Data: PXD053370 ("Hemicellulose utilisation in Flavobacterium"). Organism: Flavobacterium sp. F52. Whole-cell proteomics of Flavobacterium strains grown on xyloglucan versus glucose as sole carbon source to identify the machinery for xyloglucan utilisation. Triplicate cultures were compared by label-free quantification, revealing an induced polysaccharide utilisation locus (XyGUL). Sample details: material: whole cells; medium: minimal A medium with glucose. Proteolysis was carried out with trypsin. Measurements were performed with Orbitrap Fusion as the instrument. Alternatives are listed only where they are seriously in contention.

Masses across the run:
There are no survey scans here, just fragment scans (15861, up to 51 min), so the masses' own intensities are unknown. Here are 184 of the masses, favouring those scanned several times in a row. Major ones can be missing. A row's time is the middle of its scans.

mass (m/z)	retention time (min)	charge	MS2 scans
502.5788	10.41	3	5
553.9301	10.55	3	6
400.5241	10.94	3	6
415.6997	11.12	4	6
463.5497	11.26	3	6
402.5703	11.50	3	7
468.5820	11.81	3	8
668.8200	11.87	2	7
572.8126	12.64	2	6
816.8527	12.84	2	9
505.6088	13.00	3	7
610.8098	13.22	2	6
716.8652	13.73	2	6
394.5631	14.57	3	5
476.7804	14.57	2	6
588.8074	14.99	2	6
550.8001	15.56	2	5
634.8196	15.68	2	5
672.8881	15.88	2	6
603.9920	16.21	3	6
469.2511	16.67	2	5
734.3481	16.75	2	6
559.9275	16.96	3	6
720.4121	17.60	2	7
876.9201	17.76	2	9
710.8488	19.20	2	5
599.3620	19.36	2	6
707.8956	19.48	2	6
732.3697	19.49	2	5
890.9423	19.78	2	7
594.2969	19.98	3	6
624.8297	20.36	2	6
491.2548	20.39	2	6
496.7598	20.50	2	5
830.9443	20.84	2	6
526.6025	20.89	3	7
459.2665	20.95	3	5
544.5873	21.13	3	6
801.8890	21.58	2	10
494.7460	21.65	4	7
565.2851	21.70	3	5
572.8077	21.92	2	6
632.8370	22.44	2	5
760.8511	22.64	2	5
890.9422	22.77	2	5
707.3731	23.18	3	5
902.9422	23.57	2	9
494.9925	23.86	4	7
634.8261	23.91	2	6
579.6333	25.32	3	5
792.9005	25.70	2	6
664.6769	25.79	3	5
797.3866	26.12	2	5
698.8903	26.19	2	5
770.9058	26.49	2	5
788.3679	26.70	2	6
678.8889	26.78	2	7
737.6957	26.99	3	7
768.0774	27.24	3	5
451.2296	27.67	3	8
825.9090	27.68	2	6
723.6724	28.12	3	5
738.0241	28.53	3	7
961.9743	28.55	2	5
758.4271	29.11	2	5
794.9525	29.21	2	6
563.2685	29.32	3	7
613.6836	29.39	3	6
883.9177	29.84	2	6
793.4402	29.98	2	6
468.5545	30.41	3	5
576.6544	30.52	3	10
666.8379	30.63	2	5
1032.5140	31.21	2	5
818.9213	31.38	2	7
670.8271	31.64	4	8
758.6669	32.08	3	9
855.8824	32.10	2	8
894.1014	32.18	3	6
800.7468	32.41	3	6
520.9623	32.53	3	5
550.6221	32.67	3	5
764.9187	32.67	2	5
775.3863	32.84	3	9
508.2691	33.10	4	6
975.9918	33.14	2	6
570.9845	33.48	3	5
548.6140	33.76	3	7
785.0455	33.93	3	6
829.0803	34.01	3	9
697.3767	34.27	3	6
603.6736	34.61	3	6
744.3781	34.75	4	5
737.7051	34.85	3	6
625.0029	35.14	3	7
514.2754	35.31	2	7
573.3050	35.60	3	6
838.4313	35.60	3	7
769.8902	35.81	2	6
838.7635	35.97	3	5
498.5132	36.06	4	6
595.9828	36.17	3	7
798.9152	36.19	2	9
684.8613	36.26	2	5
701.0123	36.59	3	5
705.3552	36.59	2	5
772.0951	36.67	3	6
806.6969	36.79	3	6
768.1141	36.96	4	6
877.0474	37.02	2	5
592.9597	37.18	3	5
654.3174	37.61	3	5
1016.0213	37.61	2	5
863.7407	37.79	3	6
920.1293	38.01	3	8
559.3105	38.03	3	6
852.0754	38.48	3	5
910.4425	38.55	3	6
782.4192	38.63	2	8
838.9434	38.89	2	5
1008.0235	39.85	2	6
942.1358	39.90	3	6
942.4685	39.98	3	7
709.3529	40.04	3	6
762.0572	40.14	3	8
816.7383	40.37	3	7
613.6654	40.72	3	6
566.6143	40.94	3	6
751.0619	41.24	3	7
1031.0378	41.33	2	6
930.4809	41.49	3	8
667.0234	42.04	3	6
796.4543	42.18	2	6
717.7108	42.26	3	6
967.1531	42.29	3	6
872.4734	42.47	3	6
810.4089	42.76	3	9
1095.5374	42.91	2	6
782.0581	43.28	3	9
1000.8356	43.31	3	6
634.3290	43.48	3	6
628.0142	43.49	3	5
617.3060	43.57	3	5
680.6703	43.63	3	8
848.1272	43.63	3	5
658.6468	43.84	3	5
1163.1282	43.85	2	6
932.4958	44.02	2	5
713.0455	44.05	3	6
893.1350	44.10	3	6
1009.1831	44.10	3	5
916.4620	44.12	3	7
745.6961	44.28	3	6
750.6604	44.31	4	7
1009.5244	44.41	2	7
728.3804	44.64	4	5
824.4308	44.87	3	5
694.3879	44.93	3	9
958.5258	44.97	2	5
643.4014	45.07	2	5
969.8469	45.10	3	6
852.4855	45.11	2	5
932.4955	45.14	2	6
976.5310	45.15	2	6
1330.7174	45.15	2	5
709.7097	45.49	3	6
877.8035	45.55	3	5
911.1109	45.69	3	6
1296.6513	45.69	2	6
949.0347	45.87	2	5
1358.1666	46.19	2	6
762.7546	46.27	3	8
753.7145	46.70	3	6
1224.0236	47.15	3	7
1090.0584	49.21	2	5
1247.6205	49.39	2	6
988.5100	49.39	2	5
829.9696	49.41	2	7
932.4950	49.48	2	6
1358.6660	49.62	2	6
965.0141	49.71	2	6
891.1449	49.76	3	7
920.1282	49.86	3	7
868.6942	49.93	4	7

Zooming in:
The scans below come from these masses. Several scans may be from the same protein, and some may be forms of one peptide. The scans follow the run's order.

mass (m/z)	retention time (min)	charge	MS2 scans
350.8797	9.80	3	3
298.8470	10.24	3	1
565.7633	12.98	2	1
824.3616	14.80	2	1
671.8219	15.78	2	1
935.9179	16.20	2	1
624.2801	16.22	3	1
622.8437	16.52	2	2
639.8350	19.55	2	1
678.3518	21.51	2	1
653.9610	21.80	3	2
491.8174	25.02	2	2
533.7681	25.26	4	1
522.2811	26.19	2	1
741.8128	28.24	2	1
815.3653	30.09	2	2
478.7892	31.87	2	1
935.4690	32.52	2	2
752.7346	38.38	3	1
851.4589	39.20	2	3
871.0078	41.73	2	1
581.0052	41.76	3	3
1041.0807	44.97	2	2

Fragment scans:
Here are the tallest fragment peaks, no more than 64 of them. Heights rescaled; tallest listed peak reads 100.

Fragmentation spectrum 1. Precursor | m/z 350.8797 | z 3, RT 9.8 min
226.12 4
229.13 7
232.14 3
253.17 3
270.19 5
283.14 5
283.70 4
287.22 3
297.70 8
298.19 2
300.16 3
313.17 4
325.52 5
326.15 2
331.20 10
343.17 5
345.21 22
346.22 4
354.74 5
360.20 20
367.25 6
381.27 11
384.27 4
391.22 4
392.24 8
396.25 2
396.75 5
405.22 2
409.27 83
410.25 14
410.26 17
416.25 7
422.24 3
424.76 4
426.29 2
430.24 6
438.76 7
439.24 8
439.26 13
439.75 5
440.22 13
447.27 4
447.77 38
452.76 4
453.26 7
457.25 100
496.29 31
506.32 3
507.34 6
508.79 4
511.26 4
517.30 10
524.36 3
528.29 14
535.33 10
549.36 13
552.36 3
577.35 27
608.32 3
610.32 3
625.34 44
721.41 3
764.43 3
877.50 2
Best hit: RLRPAPQGR (prob. 0.99)
Source protein: Large ribosomal subunit protein uL22 (rplV, A0A1G5J6Y2, Flavobacterium anhuiense)
Fragment matches:
232.14: y2
360.20: y3
457.25: y4
229.13: y4(2+)
528.29: y5
625.34: y6
313.17: y6(2+)
391.22: y7(2+)
447.77: y8(2+)
270.19: b2
426.29: b3
297.70: b5(2+)
346.22: b6(2+)
410.25: b7(2+)
438.76: b8(2+)
343.17: y3-17
439.24: y4-18
440.22: y4-17
511.26: y5-17
608.32: y6-17
877.50: y8-17
439.26: y8-17(2+)
409.27: b3-17
506.32: b4-17
577.35: b5-17
430.24: b8-17(2+)
345.21: prec-17(3+)
283.14: int. PQG
367.25: int. LRP

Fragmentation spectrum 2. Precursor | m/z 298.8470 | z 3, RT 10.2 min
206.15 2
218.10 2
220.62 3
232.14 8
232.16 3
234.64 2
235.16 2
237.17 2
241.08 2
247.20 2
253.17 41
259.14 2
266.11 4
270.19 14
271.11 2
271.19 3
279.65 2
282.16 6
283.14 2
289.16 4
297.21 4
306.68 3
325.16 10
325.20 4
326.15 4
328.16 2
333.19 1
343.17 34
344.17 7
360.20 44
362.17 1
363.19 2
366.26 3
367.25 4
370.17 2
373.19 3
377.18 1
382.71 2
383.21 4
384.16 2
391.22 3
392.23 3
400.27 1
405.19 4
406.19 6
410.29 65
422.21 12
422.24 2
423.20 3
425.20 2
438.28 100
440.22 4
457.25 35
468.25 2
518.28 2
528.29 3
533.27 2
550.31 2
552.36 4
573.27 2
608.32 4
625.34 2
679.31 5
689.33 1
Against scan 1, the neutral mass is about 156.10 Da lighter. The peaks in common include that scan's y3, y4, y5, y6 and y7(2+). Shifted by that mass: that scan's b3 to 270.19 (b2 here).
Best hit: LRPAPQGR (prob. 0.99)
Source protein: Large ribosomal subunit protein uL22 (rplV, A0A1G5J6Y2, Flavobacterium anhuiense)
Fragment matches:
360.20: y3
457.25: y4
528.29: y5
625.34: y6
391.22: y7(2+)
270.19: b2
367.25: b3
438.28: b4
343.17: y3-17
440.22: y4-17
220.62: y4-17(2+)
382.71: y7-17(2+)
253.17: b2-17
410.29: a4
283.14: int. PQG
325.20: int. RPA

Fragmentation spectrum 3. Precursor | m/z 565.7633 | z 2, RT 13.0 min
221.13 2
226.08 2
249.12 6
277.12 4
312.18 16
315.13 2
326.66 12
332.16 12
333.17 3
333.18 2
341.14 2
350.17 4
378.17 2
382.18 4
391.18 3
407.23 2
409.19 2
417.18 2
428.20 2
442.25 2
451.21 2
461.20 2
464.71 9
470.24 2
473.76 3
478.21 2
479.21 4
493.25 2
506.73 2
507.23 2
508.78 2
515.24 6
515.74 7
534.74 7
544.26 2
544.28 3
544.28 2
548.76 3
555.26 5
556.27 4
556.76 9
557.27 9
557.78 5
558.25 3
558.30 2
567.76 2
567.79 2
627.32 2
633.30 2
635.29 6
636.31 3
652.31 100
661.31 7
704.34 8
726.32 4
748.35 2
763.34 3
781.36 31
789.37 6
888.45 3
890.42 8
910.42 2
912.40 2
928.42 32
Best hit: TTFEPQDHR (prob. 0.99)
Source protein: Aldo/keto reductase (NU08_3955, A0A444VTR6, Flavobacterium anhuiense)
Fragment matches:
312.18: y2
555.26: y4
652.31: y5
326.66: y5(2+)
781.36: y6
391.18: y6(2+)
928.42: y7
464.71: y7(2+)
515.24: y8(2+)
350.17: b3
479.21: b4
409.19: y3-18
635.29: y5-17
763.34: y6-18
382.18: y6-18(2+)
910.42: y7-18
332.16: b3-18
461.20: b4-18
558.25: b5-18
451.21: a4
556.76: prec-18(2+)
249.12: int. TF
341.14: int. PQD
478.21: int. PQDH
515.74: y8(2+) iso1

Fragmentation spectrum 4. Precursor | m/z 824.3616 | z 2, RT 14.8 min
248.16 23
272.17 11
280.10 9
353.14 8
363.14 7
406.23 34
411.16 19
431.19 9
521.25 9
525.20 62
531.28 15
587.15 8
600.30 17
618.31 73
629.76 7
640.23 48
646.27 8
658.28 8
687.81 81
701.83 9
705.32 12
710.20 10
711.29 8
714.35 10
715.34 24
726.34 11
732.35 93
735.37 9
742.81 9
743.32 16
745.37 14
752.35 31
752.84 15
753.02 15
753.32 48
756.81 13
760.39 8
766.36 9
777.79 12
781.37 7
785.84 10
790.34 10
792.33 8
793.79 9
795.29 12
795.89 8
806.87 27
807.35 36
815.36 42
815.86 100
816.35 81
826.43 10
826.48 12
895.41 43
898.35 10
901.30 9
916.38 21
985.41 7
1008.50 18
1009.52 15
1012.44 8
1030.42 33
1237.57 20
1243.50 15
Best hit: GSEHNDLYNPDGTTK (prob. 0.99)
Source protein: Chorismate synthase (aroC, A0AAC9D1L3, Flavobacterium anhuiense)
Fragment matches:
248.16: y2
406.23: y4
521.25: y5
618.31: y6
732.35: y7
895.41: y8
1008.50: y9
1237.57: y11
687.81: y12(2+)
752.35: y13(2+)
411.16: b4
525.20: b5
640.23: b6
753.32: b7
916.38: b8
1030.42: b9
600.30: y6-18
714.35: y7-18
715.34: y7-17
743.32: y13-18(2+)
898.35: b8-18
742.81: b14-17(2+)
815.36: prec-18(2+)
815.86: prec-17(2+)

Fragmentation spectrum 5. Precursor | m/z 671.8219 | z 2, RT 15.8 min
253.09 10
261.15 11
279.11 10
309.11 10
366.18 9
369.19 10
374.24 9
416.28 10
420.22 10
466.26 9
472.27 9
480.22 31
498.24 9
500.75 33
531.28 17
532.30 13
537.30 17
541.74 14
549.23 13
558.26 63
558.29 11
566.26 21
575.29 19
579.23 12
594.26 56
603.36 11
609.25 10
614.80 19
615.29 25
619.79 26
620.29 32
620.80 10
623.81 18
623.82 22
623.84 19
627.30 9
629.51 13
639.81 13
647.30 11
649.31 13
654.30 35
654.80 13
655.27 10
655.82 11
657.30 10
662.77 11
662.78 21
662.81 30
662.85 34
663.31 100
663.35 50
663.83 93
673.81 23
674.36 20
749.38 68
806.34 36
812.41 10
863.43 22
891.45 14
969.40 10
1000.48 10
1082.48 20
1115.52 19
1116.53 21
Best hit: NIDHNPDYLNK (prob. 0.99)
Fragment matches:
261.15: y2
374.24: y3
537.30: y4
749.38: y6
863.43: y7
1000.48: y8
500.75: y8(2+)
1115.52: y9
558.26: y9(2+)
614.80: y10(2+)
480.22: b4
594.26: b5
806.34: b7
969.40: b8
1082.48: b9
541.74: b9(2+)
566.26: a5
662.81: prec-18(2+)
663.31: prec-17(2+)
253.09: int. DH
366.18: int. IDH
1116.53: y9 iso1

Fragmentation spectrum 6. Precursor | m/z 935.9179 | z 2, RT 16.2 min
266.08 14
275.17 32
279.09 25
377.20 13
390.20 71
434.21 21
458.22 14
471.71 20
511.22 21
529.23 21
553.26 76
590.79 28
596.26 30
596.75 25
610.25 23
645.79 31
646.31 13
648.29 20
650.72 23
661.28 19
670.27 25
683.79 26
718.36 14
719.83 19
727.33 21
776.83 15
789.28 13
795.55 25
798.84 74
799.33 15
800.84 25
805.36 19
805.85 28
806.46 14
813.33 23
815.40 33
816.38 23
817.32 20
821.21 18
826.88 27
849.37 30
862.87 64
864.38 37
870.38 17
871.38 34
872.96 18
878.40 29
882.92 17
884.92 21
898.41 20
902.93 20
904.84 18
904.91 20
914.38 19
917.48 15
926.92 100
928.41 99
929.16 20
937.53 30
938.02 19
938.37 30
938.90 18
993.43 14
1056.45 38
Best hit: DNYRPSHADYVYDQK (prob. 0.99)
Source protein: Chorismate synthase (aroC, A0AAC9D1L3, Flavobacterium anhuiense)
Fragment matches:
275.17: y2
390.20: y3
553.26: y4
815.40: y6
878.40: y14(2+)
646.31: b5
870.38: b7
1056.45: b9
610.25: b10(2+)
798.84: b13(2+)
862.87: b14(2+)
926.92: prec-18(2+)
434.21: int. NYR

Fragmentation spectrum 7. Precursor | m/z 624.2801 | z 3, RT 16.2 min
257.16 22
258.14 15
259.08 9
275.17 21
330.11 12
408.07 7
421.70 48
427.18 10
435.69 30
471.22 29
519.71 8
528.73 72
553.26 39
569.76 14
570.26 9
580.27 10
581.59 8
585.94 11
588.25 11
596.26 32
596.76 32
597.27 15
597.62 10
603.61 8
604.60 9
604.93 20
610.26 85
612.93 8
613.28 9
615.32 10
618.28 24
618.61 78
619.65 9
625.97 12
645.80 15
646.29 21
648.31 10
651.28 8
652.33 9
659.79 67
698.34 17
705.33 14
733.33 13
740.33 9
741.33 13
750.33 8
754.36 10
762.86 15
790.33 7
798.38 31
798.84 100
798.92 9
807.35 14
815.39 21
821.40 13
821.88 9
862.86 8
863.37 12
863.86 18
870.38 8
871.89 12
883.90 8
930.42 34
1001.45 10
Same neutral mass as scan 6, in a different charge state and at about the same time. Shared peaks include scan 6's b5, b7, b10(2+), b13(2+), b14(2+), y2, y4 and y6.
Best hit: DNYRPSHADYVYDQK (prob. 0.99)
Source protein: Chorismate synthase (aroC, A0AAC9D1L3, Flavobacterium anhuiense)
Fragment matches:
275.17: y2
553.26: y4
652.33: y5
815.39: y6
930.42: y7
1001.45: y8
569.76: y9(2+)
613.28: y10(2+)
821.40: y13(2+)
585.94: y14(3+)
646.29: b5
733.33: b6
870.38: b7
435.69: b7(2+)
471.22: b8(2+)
528.73: b9(2+)
610.26: b10(2+)
659.79: b11(2+)
741.33: b12(2+)
798.84: b13(2+)
862.86: b14(2+)
257.16: y2-18
258.14: y2-17
798.38: y6-17
427.18: b7-17(2+)
651.28: b11-17(2+)
790.33: b13-17(2+)
705.33: a6
618.28: prec-18(3+)
618.61: prec-17(3+)
863.37: b14(2+) iso1
863.86: b14(2+) iso2

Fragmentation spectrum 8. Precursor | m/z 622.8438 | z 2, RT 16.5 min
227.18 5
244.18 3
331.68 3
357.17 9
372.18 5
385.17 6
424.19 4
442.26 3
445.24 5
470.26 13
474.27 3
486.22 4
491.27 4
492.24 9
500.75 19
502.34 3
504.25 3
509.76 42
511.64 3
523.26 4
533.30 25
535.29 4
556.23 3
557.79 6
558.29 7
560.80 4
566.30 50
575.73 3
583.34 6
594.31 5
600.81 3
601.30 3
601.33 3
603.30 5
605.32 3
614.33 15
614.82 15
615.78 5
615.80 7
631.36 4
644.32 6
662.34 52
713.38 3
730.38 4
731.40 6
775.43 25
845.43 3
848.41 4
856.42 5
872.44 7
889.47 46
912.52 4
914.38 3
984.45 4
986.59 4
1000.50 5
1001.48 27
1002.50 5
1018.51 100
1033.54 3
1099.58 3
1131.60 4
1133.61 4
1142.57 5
Best hit: IIENLEETKR (prob. 0.99)
Fragment matches:
533.30: y4
662.34: y5
331.68: y5(2+)
775.43: y6
889.47: y7
445.24: y7(2+)
1018.51: y8
509.76: y8(2+)
1131.60: y9
566.30: y9(2+)
227.18: b2
470.26: b4
583.34: b5
644.32: y5-18
872.44: y7-17
1000.50: y8-18
1001.48: y8-17
500.75: y8-18(2+)
557.79: y9-17(2+)
442.26: a4
614.33: prec-17(2+)
486.22: int. ENLE
558.29: y9-17(2+) iso1

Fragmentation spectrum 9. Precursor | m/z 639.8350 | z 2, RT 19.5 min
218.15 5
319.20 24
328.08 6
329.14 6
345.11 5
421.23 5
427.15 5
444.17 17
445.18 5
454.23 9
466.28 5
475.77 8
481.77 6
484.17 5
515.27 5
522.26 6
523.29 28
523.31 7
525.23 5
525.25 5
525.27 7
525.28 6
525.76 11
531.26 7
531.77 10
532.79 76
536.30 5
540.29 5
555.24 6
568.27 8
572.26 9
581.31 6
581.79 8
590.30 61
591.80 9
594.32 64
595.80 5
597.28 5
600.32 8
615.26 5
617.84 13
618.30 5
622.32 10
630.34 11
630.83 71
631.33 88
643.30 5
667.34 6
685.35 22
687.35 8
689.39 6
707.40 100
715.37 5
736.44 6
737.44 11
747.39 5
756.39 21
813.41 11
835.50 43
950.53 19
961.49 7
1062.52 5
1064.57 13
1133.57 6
Best hit: VN[Deamidated]NDKLAGFTAK (prob. 0.99)
Fragment matches:
218.15: y2
319.20: y3
523.29: y5
594.32: y6
707.40: y7
835.50: y8
950.53: y9
475.77: y9(2+)
1064.57: y10
532.79: y10(2+)
590.30: y11(2+)
329.14: b3
444.17: b4
572.26: b5
685.35: b6
756.39: b7
813.41: b8
531.26: b10(2+)
689.39: y7-18
581.79: y11-17(2+)
555.24: b5-17
667.34: b6-18
522.26: b10-18(2+)
630.83: prec-18(2+)
631.33: prec-17(2+)

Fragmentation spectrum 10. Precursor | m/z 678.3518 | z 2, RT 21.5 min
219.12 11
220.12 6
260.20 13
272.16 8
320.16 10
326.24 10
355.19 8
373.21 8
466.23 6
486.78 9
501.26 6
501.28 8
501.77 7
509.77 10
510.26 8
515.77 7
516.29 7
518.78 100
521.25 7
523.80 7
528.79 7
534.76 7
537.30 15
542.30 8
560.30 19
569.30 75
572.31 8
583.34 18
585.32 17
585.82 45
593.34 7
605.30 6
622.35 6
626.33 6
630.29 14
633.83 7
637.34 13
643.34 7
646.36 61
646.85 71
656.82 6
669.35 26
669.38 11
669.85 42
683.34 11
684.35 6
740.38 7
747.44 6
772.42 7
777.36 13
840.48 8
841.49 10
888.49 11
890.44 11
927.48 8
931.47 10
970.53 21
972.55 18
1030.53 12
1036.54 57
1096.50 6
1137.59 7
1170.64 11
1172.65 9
Best hit: AFTPQKM[Oxidation]EFIK (prob. 0.98)
Fragment matches:
260.20: y2
683.34: y5
1036.54: y8
518.78: y8(2+)
1137.59: y9
569.30: y9(2+)
320.16: b3
1096.50: b9
605.30: b10(2+)
972.55: y8-64
509.77: y8-18(2+)
510.26: y8-17(2+)
537.30: y9-64(2+)
560.30: y9-18(2+)
633.83: y10-18(2+)
466.23: b8-18(2+)
646.36: prec-64(2+)
669.35: prec-18(2+)
669.85: prec-17(2+)
630.29: int. PQKM[Oxidation]E
777.36: int. PQKM[Oxidation]EF
646.85: prec-64(2+) iso1

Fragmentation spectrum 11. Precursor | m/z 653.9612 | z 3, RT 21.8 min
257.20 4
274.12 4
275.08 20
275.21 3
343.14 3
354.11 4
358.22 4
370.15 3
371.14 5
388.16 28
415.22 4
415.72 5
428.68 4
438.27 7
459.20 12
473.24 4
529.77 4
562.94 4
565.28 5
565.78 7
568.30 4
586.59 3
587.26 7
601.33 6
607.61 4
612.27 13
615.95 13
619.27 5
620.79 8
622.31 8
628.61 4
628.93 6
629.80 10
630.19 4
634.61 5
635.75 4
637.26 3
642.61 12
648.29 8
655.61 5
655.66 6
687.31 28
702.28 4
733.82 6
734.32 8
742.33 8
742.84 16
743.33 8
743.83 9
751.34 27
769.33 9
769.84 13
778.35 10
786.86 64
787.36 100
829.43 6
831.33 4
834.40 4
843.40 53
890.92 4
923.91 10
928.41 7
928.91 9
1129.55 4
Best hit: NC[Carbamidomethyl]LAQDEANDDLYYKK (prob. 0.99)
Source protein: Alternative complex III, protein F (NU08_3813, A0A444VUC7, Flavobacterium anhuiense)
Fragment matches:
275.21: y2
438.27: y3
601.33: y4
829.43: y6
415.22: y6(2+)
529.77: y8(2+)
1129.55: y9
565.28: y9(2+)
629.80: y10(2+)
687.31: y11(2+)
751.34: y12(2+)
786.86: y13(2+)
843.40: y14(2+)
615.95: y15(3+)
275.08: b2
388.16: b3
459.20: b4
587.26: b5
702.28: b6
831.33: b7
620.79: y10-18(2+)
742.33: y12-18(2+)
742.84: y12-17(2+)
778.35: y13-17(2+)
834.40: y14-18(2+)
370.15: b3-18
371.14: b3-17
648.29: prec-17(3+)
274.12: int. C[Carbamidomethyl]L
565.78: y9(2+) iso1
787.36: y13(2+) iso1

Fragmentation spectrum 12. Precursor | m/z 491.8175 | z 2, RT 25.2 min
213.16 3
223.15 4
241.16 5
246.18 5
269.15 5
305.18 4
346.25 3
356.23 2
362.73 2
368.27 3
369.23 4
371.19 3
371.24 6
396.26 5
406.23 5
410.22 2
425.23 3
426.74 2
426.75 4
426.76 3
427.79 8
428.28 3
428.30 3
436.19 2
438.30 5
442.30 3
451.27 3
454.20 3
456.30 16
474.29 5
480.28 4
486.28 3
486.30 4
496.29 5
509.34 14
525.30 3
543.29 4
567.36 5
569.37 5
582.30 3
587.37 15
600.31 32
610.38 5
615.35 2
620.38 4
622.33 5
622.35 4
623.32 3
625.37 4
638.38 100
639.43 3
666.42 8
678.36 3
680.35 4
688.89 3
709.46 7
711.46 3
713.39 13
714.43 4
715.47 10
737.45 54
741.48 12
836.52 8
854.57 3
Best hit: unknown

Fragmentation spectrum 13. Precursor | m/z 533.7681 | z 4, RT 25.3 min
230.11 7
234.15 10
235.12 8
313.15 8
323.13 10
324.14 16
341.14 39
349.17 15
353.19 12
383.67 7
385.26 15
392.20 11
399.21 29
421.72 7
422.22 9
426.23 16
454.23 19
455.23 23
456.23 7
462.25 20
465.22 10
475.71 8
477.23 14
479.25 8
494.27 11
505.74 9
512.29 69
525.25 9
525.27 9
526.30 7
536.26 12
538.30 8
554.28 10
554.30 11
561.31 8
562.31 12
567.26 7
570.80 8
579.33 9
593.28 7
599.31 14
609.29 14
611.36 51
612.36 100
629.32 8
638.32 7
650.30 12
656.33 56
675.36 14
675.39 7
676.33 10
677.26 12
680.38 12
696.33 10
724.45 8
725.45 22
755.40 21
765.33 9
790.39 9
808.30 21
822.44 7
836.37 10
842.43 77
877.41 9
Best hit: INPHVMAGGNANISVGHIDSK via the M+1 peak (prob. 0.90)
Source protein: Diaminopimelate decarboxylase (lysA, A0ABY0LP54, Flavobacterium anhuiense)
Fragment matches:
234.15: y2
349.17: y3
599.31: y5
656.33: y6
755.40: y7
842.43: y8
421.72: y8(2+)
570.80: y11(2+)
462.25: b4
561.31: b5
638.32: y6-18
676.33: y14-17(2+)
465.22: int. PHVM
536.26: int. PHVMA
593.28: int. PHVMAG
422.22: y8(2+) iso1
Probable co-eluting peptide: GGYDHFMLK (2+), giving y4 538.30, y5 675.36, y6 790.39, b7 808.30

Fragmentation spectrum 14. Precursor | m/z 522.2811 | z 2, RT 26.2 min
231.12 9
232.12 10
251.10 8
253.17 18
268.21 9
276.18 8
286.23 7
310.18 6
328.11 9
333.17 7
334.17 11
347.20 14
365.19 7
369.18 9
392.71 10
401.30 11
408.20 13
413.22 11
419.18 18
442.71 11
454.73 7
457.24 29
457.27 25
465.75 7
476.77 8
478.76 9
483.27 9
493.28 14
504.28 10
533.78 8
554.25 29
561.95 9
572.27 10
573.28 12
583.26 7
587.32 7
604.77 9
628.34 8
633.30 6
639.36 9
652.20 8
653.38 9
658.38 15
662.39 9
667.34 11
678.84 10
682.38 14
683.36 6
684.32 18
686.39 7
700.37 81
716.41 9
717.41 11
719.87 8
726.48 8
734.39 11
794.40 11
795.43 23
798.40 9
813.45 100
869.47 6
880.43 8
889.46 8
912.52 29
Best hit: MVLKDFYK (prob. 0.99)
Fragment matches:
310.18: y2
457.24: y3
572.27: y4
700.37: y5
813.45: y6
912.52: y7
231.12: b2
587.32: b5
734.39: b6
795.43: y6-18
880.43: b7-17
504.28: int. LKDF

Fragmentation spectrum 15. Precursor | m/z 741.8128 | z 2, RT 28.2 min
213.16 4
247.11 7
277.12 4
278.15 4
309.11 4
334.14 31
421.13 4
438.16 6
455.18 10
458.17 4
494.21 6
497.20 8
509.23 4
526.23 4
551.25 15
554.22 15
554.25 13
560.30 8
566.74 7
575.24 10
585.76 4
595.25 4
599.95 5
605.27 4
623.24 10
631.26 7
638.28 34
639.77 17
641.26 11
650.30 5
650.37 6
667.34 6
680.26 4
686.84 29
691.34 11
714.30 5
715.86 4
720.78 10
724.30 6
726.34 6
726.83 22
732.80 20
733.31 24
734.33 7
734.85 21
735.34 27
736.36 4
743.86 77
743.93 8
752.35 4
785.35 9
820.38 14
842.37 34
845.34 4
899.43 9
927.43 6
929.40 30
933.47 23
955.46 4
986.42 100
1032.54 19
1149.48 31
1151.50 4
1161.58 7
Best hit: GFEYGSGFSGSEMK (prob. 0.99)
Source protein: Chorismate synthase (aroC, A0AAC9D1L3, Flavobacterium anhuiense)
Fragment matches:
278.15: y2
551.25: y5
638.28: y6
785.35: y7
842.37: y8
929.40: y9
986.42: y10
1149.48: y11
575.24: y11(2+)
639.77: y12(2+)
334.14: b3
497.20: b4
554.22: b5
641.26: b6
845.34: b8
623.24: b6-18
680.26: b7-18
526.23: a5
732.80: prec-18(2+)
277.12: int. FE
733.31: prec-18(2+) iso1

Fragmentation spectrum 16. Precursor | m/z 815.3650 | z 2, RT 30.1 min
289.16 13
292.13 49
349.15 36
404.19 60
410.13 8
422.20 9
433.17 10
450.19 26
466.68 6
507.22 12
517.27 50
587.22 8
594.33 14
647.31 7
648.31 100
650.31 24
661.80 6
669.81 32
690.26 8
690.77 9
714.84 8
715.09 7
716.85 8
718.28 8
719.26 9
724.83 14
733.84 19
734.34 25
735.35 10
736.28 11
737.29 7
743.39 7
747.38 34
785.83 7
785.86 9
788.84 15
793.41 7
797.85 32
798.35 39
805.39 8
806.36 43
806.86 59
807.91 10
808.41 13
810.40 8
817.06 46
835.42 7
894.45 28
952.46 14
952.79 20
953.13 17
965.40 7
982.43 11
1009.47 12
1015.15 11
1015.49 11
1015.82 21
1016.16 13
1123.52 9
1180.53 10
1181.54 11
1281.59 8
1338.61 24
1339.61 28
Best hit: YQGTGNDFVMIDNR (prob. 0.99)
Source protein: Diaminopimelate epimerase (dapF, A0AAC9D0M2, Flavobacterium anhuiense)
Fragment matches:
289.16: y2
404.19: y3
517.27: y4
648.31: y5
747.38: y6
894.45: y7
1009.47: y8
1123.52: y9
1180.53: y10
1281.59: y11
1338.61: y12
669.81: y12(2+)
733.84: y13(2+)
292.13: b2
349.15: b3
450.19: b4
507.22: b5
736.28: b7
982.43: b9
724.83: y13-18(2+)
433.17: b4-17
718.28: b7-18
719.26: b7-17
965.40: b9-17
422.20: a4
806.36: prec-18(2+)
806.86: prec-17(2+)
734.34: y13(2+) iso1
1181.54: y10 iso1
1339.61: y12 iso1

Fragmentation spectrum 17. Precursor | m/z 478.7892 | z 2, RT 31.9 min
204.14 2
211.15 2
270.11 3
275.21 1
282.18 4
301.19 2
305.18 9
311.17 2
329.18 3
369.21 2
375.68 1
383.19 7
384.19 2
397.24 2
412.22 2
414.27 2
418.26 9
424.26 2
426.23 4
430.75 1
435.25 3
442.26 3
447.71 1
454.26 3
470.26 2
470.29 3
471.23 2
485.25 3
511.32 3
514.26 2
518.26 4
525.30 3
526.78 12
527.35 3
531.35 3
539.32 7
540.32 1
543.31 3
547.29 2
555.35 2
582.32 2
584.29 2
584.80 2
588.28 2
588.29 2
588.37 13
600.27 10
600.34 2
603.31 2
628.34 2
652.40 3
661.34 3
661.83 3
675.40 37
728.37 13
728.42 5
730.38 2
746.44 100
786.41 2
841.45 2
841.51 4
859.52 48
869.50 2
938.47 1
Best hit: PLASGLLTGK (prob. 0.99)
Source protein: Aldo/keto reductase (NU08_3955, A0A444VTR6, Flavobacterium anhuiense)
Fragment matches:
305.18: y3
418.26: y4
531.35: y5
588.37: y6
675.40: y7
746.44: y8
859.52: y9
211.15: b2
282.18: b3
369.21: b4
426.23: b5
539.32: b6
652.40: b7
728.42: y8-18
841.51: y9-18
511.32: a6
329.18: int. LASG

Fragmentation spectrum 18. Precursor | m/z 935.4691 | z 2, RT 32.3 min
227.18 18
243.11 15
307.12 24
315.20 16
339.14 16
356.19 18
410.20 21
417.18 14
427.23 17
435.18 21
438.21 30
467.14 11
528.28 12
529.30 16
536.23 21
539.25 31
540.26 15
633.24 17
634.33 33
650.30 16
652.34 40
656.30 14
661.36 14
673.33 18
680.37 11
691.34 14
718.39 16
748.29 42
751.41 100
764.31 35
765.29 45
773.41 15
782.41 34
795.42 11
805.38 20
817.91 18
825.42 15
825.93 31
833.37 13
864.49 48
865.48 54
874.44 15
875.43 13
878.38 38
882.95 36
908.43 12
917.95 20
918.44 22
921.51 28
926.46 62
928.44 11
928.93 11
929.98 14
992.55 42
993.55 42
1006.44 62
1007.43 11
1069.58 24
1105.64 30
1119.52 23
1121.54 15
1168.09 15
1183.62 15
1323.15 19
Best hit: SNHVTIVLGAINN[Deamidated]TQSNS (prob. 0.65); or SNHVTIVLGAIN[Deamidated]NTQSNS (prob. 0.30)
Too few site-determining ions to place the modification firmly.
Source protein: Large ribosomal subunit protein uL22 (rplV, A0A1G5J6Y2, Flavobacterium anhuiense)
Fragment matches for the first candidate:
307.12: y3
435.18: y4
536.23: y5
765.29: y7
878.38: y8
1006.44: y10
1119.52: y11
339.14: b3
438.21: b4
539.25: b5
652.34: b6
751.41: b7
864.49: b8
921.51: b9
992.55: b10
1105.64: b11
718.39: b14(2+)
782.41: b15(2+)
825.93: b16(2+)
882.95: b17(2+)
633.24: y6-18
634.33: b6-18
773.41: b15-18(2+)
874.44: b17-17(2+)
926.46: prec-18(2+)
356.19: int. GAIN
993.55: b10 iso1

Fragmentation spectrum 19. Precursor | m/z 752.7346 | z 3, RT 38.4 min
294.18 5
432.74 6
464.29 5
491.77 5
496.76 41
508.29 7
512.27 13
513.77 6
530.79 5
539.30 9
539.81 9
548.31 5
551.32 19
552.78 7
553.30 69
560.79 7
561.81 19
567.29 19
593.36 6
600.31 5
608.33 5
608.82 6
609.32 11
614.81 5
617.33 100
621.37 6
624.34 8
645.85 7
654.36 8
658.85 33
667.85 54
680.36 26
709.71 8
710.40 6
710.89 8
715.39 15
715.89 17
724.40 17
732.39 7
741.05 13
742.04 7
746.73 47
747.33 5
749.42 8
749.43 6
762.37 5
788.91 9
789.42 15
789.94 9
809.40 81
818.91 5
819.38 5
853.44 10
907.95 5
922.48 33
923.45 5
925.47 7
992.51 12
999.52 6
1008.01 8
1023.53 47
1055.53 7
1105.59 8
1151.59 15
Best hit: IKEHLQSELQTIEENGIFK (prob. 0.99)
Fragment matches:
294.18: y2
464.29: y4
1008.01: y17(2+)
508.29: b4
621.37: b5
749.43: b6
539.81: b9(2+)
654.36: b11(2+)
710.89: b12(2+)
925.47: b16(2+)
1055.53: b18(2+)
819.38: y7-17
809.40: y14-18(2+)
530.79: b9-18(2+)
645.85: b11-17(2+)
746.73: prec-18(3+)

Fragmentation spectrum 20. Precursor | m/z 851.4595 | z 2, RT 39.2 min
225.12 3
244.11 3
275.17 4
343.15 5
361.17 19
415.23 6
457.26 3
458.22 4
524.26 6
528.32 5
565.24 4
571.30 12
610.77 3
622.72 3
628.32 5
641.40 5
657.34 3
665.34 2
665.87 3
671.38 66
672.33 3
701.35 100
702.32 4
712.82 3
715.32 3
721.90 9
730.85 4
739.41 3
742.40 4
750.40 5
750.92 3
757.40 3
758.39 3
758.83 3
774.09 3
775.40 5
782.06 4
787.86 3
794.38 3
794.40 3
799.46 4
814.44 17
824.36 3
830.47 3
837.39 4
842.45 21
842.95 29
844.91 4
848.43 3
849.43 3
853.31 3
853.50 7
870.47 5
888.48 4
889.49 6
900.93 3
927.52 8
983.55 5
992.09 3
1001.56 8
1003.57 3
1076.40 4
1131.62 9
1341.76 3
Best hit: TTGTPIGFIIPNTNQK (prob. 0.99)
Source protein: Chorismate synthase (aroC, A0AAC9D1L3, Flavobacterium anhuiense)
Fragment matches:
275.17: y2
701.35: y6
814.44: y7
927.52: y8
1131.62: y10
1341.76: y12
671.38: y12(2+)
721.90: y13(2+)
750.40: y14(2+)
361.17: b4
458.22: b5
571.30: b6
628.32: b7
775.40: b8
888.48: b9
1001.56: b10
343.15: b4-18
757.40: b8-18
870.47: b9-18
983.55: b10-18
842.45: prec-18(2+)
842.95: prec-17(2+)
415.23: int. PIGF
528.32: int. PIGFI
641.40: int. PIGFII

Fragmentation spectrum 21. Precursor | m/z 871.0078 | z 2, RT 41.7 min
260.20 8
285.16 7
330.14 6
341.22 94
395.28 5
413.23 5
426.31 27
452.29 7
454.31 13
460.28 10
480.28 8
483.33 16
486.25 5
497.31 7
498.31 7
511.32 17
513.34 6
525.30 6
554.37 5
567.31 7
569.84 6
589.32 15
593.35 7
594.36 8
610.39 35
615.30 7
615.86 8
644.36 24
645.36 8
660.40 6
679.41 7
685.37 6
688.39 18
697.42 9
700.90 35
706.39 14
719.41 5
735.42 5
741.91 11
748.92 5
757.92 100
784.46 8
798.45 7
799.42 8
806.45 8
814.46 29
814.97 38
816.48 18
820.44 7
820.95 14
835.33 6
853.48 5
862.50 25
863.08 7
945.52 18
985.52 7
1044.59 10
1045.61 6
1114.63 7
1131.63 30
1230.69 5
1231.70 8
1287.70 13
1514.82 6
Best hit: ILNLGVSVEKVEEALK (prob. 0.99)
Source protein: Aldo/keto reductase (NU08_3955, A0A444VTR6, Flavobacterium anhuiense)
Fragment matches:
260.20: y2
460.28: y4
589.32: y5
688.39: y6
816.48: y7
945.52: y8
1044.59: y9
1131.63: y10
1230.69: y11
615.86: y11(2+)
1287.70: y12
644.36: y12(2+)
700.90: y13(2+)
1514.82: y14
757.92: y14(2+)
814.46: y15(2+)
341.22: b3
454.31: b4
511.32: b5
610.39: b6
697.42: b7
748.92: y14-18(2+)
679.41: b7-18
426.31: a4
483.33: a5
862.50: prec-17(2+)
285.16: int. NLG
486.25: int. EKVE
814.97: y15(2+) iso1
1231.70: y11 iso1

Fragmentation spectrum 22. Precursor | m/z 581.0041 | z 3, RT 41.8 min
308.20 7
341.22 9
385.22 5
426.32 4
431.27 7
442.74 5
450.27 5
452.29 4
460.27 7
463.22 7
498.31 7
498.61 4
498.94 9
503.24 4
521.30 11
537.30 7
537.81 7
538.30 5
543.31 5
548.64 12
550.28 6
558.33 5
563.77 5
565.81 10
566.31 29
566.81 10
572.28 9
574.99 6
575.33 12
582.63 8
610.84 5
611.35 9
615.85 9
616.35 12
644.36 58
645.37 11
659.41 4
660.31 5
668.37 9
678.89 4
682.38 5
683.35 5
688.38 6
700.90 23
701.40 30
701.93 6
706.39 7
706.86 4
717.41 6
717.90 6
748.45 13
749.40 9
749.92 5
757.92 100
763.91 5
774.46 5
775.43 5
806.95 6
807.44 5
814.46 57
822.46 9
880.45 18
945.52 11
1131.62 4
The same neutral mass as scan 21, in a different charge state and at about the same time. The peaks in common include that scan's y6, y8, y10, y11(2+), y12(2+), y13(2+), y14(2+) and y15(2+).
Best hit: ILNLGVSVEKVEEALK (prob. 0.99)
Source protein: Aldo/keto reductase (NU08_3955, A0A444VTR6, Flavobacterium anhuiense)
Fragment matches:
460.27: y4
688.38: y6
945.52: y8
1131.62: y10
566.31: y10(2+)
615.85: y11(2+)
644.36: y12(2+)
700.90: y13(2+)
757.92: y14(2+)
814.46: y15(2+)
341.22: b3
572.28: y5-17
749.40: y14-17(2+)
575.33: prec-17(3+)
616.35: y11(2+) iso1
701.40: y13(2+) iso1

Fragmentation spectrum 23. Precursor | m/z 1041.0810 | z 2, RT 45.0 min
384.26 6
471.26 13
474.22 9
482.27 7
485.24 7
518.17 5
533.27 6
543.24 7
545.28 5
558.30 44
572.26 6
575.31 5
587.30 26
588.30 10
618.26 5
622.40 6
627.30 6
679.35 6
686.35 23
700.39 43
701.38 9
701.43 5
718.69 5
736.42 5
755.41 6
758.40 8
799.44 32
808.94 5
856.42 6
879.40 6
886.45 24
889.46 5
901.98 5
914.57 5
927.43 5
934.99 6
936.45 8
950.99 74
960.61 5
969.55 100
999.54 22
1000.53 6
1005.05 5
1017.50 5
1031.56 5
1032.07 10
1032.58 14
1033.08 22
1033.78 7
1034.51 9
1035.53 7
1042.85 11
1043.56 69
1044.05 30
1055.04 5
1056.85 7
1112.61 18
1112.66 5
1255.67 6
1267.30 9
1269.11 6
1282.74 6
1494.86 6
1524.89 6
Best hit: SKEELIGEIIGLLQSPAQR (prob. 0.99)
Source protein: Large ribosomal subunit protein uL10 (rplJ, A0A1G5K907, Flavobacterium anhuiense)
Fragment matches:
471.26: y4
558.30: y5
686.35: y6
799.44: y7
969.55: y9
1494.86: y14
474.22: b4
587.30: b5
700.39: b6
886.45: b8
999.54: b9
1112.61: b10
1282.74: b12
1032.07: prec-18(2+)
1032.58: prec-17(2+)
1033.08: prec-17(2+) iso1

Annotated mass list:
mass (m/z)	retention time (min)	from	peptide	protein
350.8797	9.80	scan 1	RLRPAPQGR	rplV
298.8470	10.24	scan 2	LRPAPQGR	rplV
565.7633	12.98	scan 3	TTFEPQDHR	Aldo/keto reductase (A0A444VTR6)
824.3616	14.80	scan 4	GSEHNDLYNPDGTTK	aroC
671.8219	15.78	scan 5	NIDHNPDYLNK	-
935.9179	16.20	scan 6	DNYRPSHADYVYDQK	aroC
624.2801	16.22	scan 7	DNYRPSHADYVYDQK	aroC
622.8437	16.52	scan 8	IIENLEETKR	-
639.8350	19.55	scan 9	VN[Deamidated]NDKLAGFTAK	-
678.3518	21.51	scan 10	AFTPQKM[Oxidation]EFIK	-
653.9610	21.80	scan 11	NC[Carbamidomethyl]LAQDEANDDLYYKK	Alternative complex III, protein F (A0A444VUC7)
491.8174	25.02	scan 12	not assigned	-
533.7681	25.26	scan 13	INPHVMAGGNANISVGHIDSK via the M+1 peak	lysA
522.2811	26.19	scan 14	MVLKDFYK	-
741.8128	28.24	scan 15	GFEYGSGFSGSEMK	aroC
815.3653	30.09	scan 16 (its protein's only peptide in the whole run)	YQGTGNDFVMIDNR	dapF (rests on one peptide)
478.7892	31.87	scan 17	PLASGLLTGK	Aldo/keto reductase (A0A444VTR6)
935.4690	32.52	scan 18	SNHVTIVLGAINN[Deamidated]TQSNS (site uncertain)	rplV
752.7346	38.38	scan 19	IKEHLQSELQTIEENGIFK	-
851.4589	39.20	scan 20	TTGTPIGFIIPNTNQK	aroC
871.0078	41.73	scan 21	ILNLGVSVEKVEEALK	Aldo/keto reductase (A0A444VTR6)
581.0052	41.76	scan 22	ILNLGVSVEKVEEALK	Aldo/keto reductase (A0A444VTR6)
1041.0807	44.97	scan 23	SKEELIGEIIGLLQSPAQR	rplJ

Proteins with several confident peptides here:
- Scans 1, 2 and 18: 3 peptides of Large ribosomal subunit protein uL22 (rplV, A0A1G5J6Y2, Flavobacterium anhuiense). These scans cover residues 104-112 and 120-137 of its 137 residues.
- Scans 3, 17, 21 and 22: 3 peptides of Aldo/keto reductase (NU08_3955, A0A444VTR6, Flavobacterium anhuiense). These scans cover residues 147-162, 203-212 and 217-225 of its 328 residues.
- Scans 4, 6, 7, 15 and 20: 4 peptides of Chorismate synthase (aroC, A0AAC9D1L3, Flavobacterium anhuiense). These scans cover residues 76-91, 100-114 and 243-271 of its 352 residues.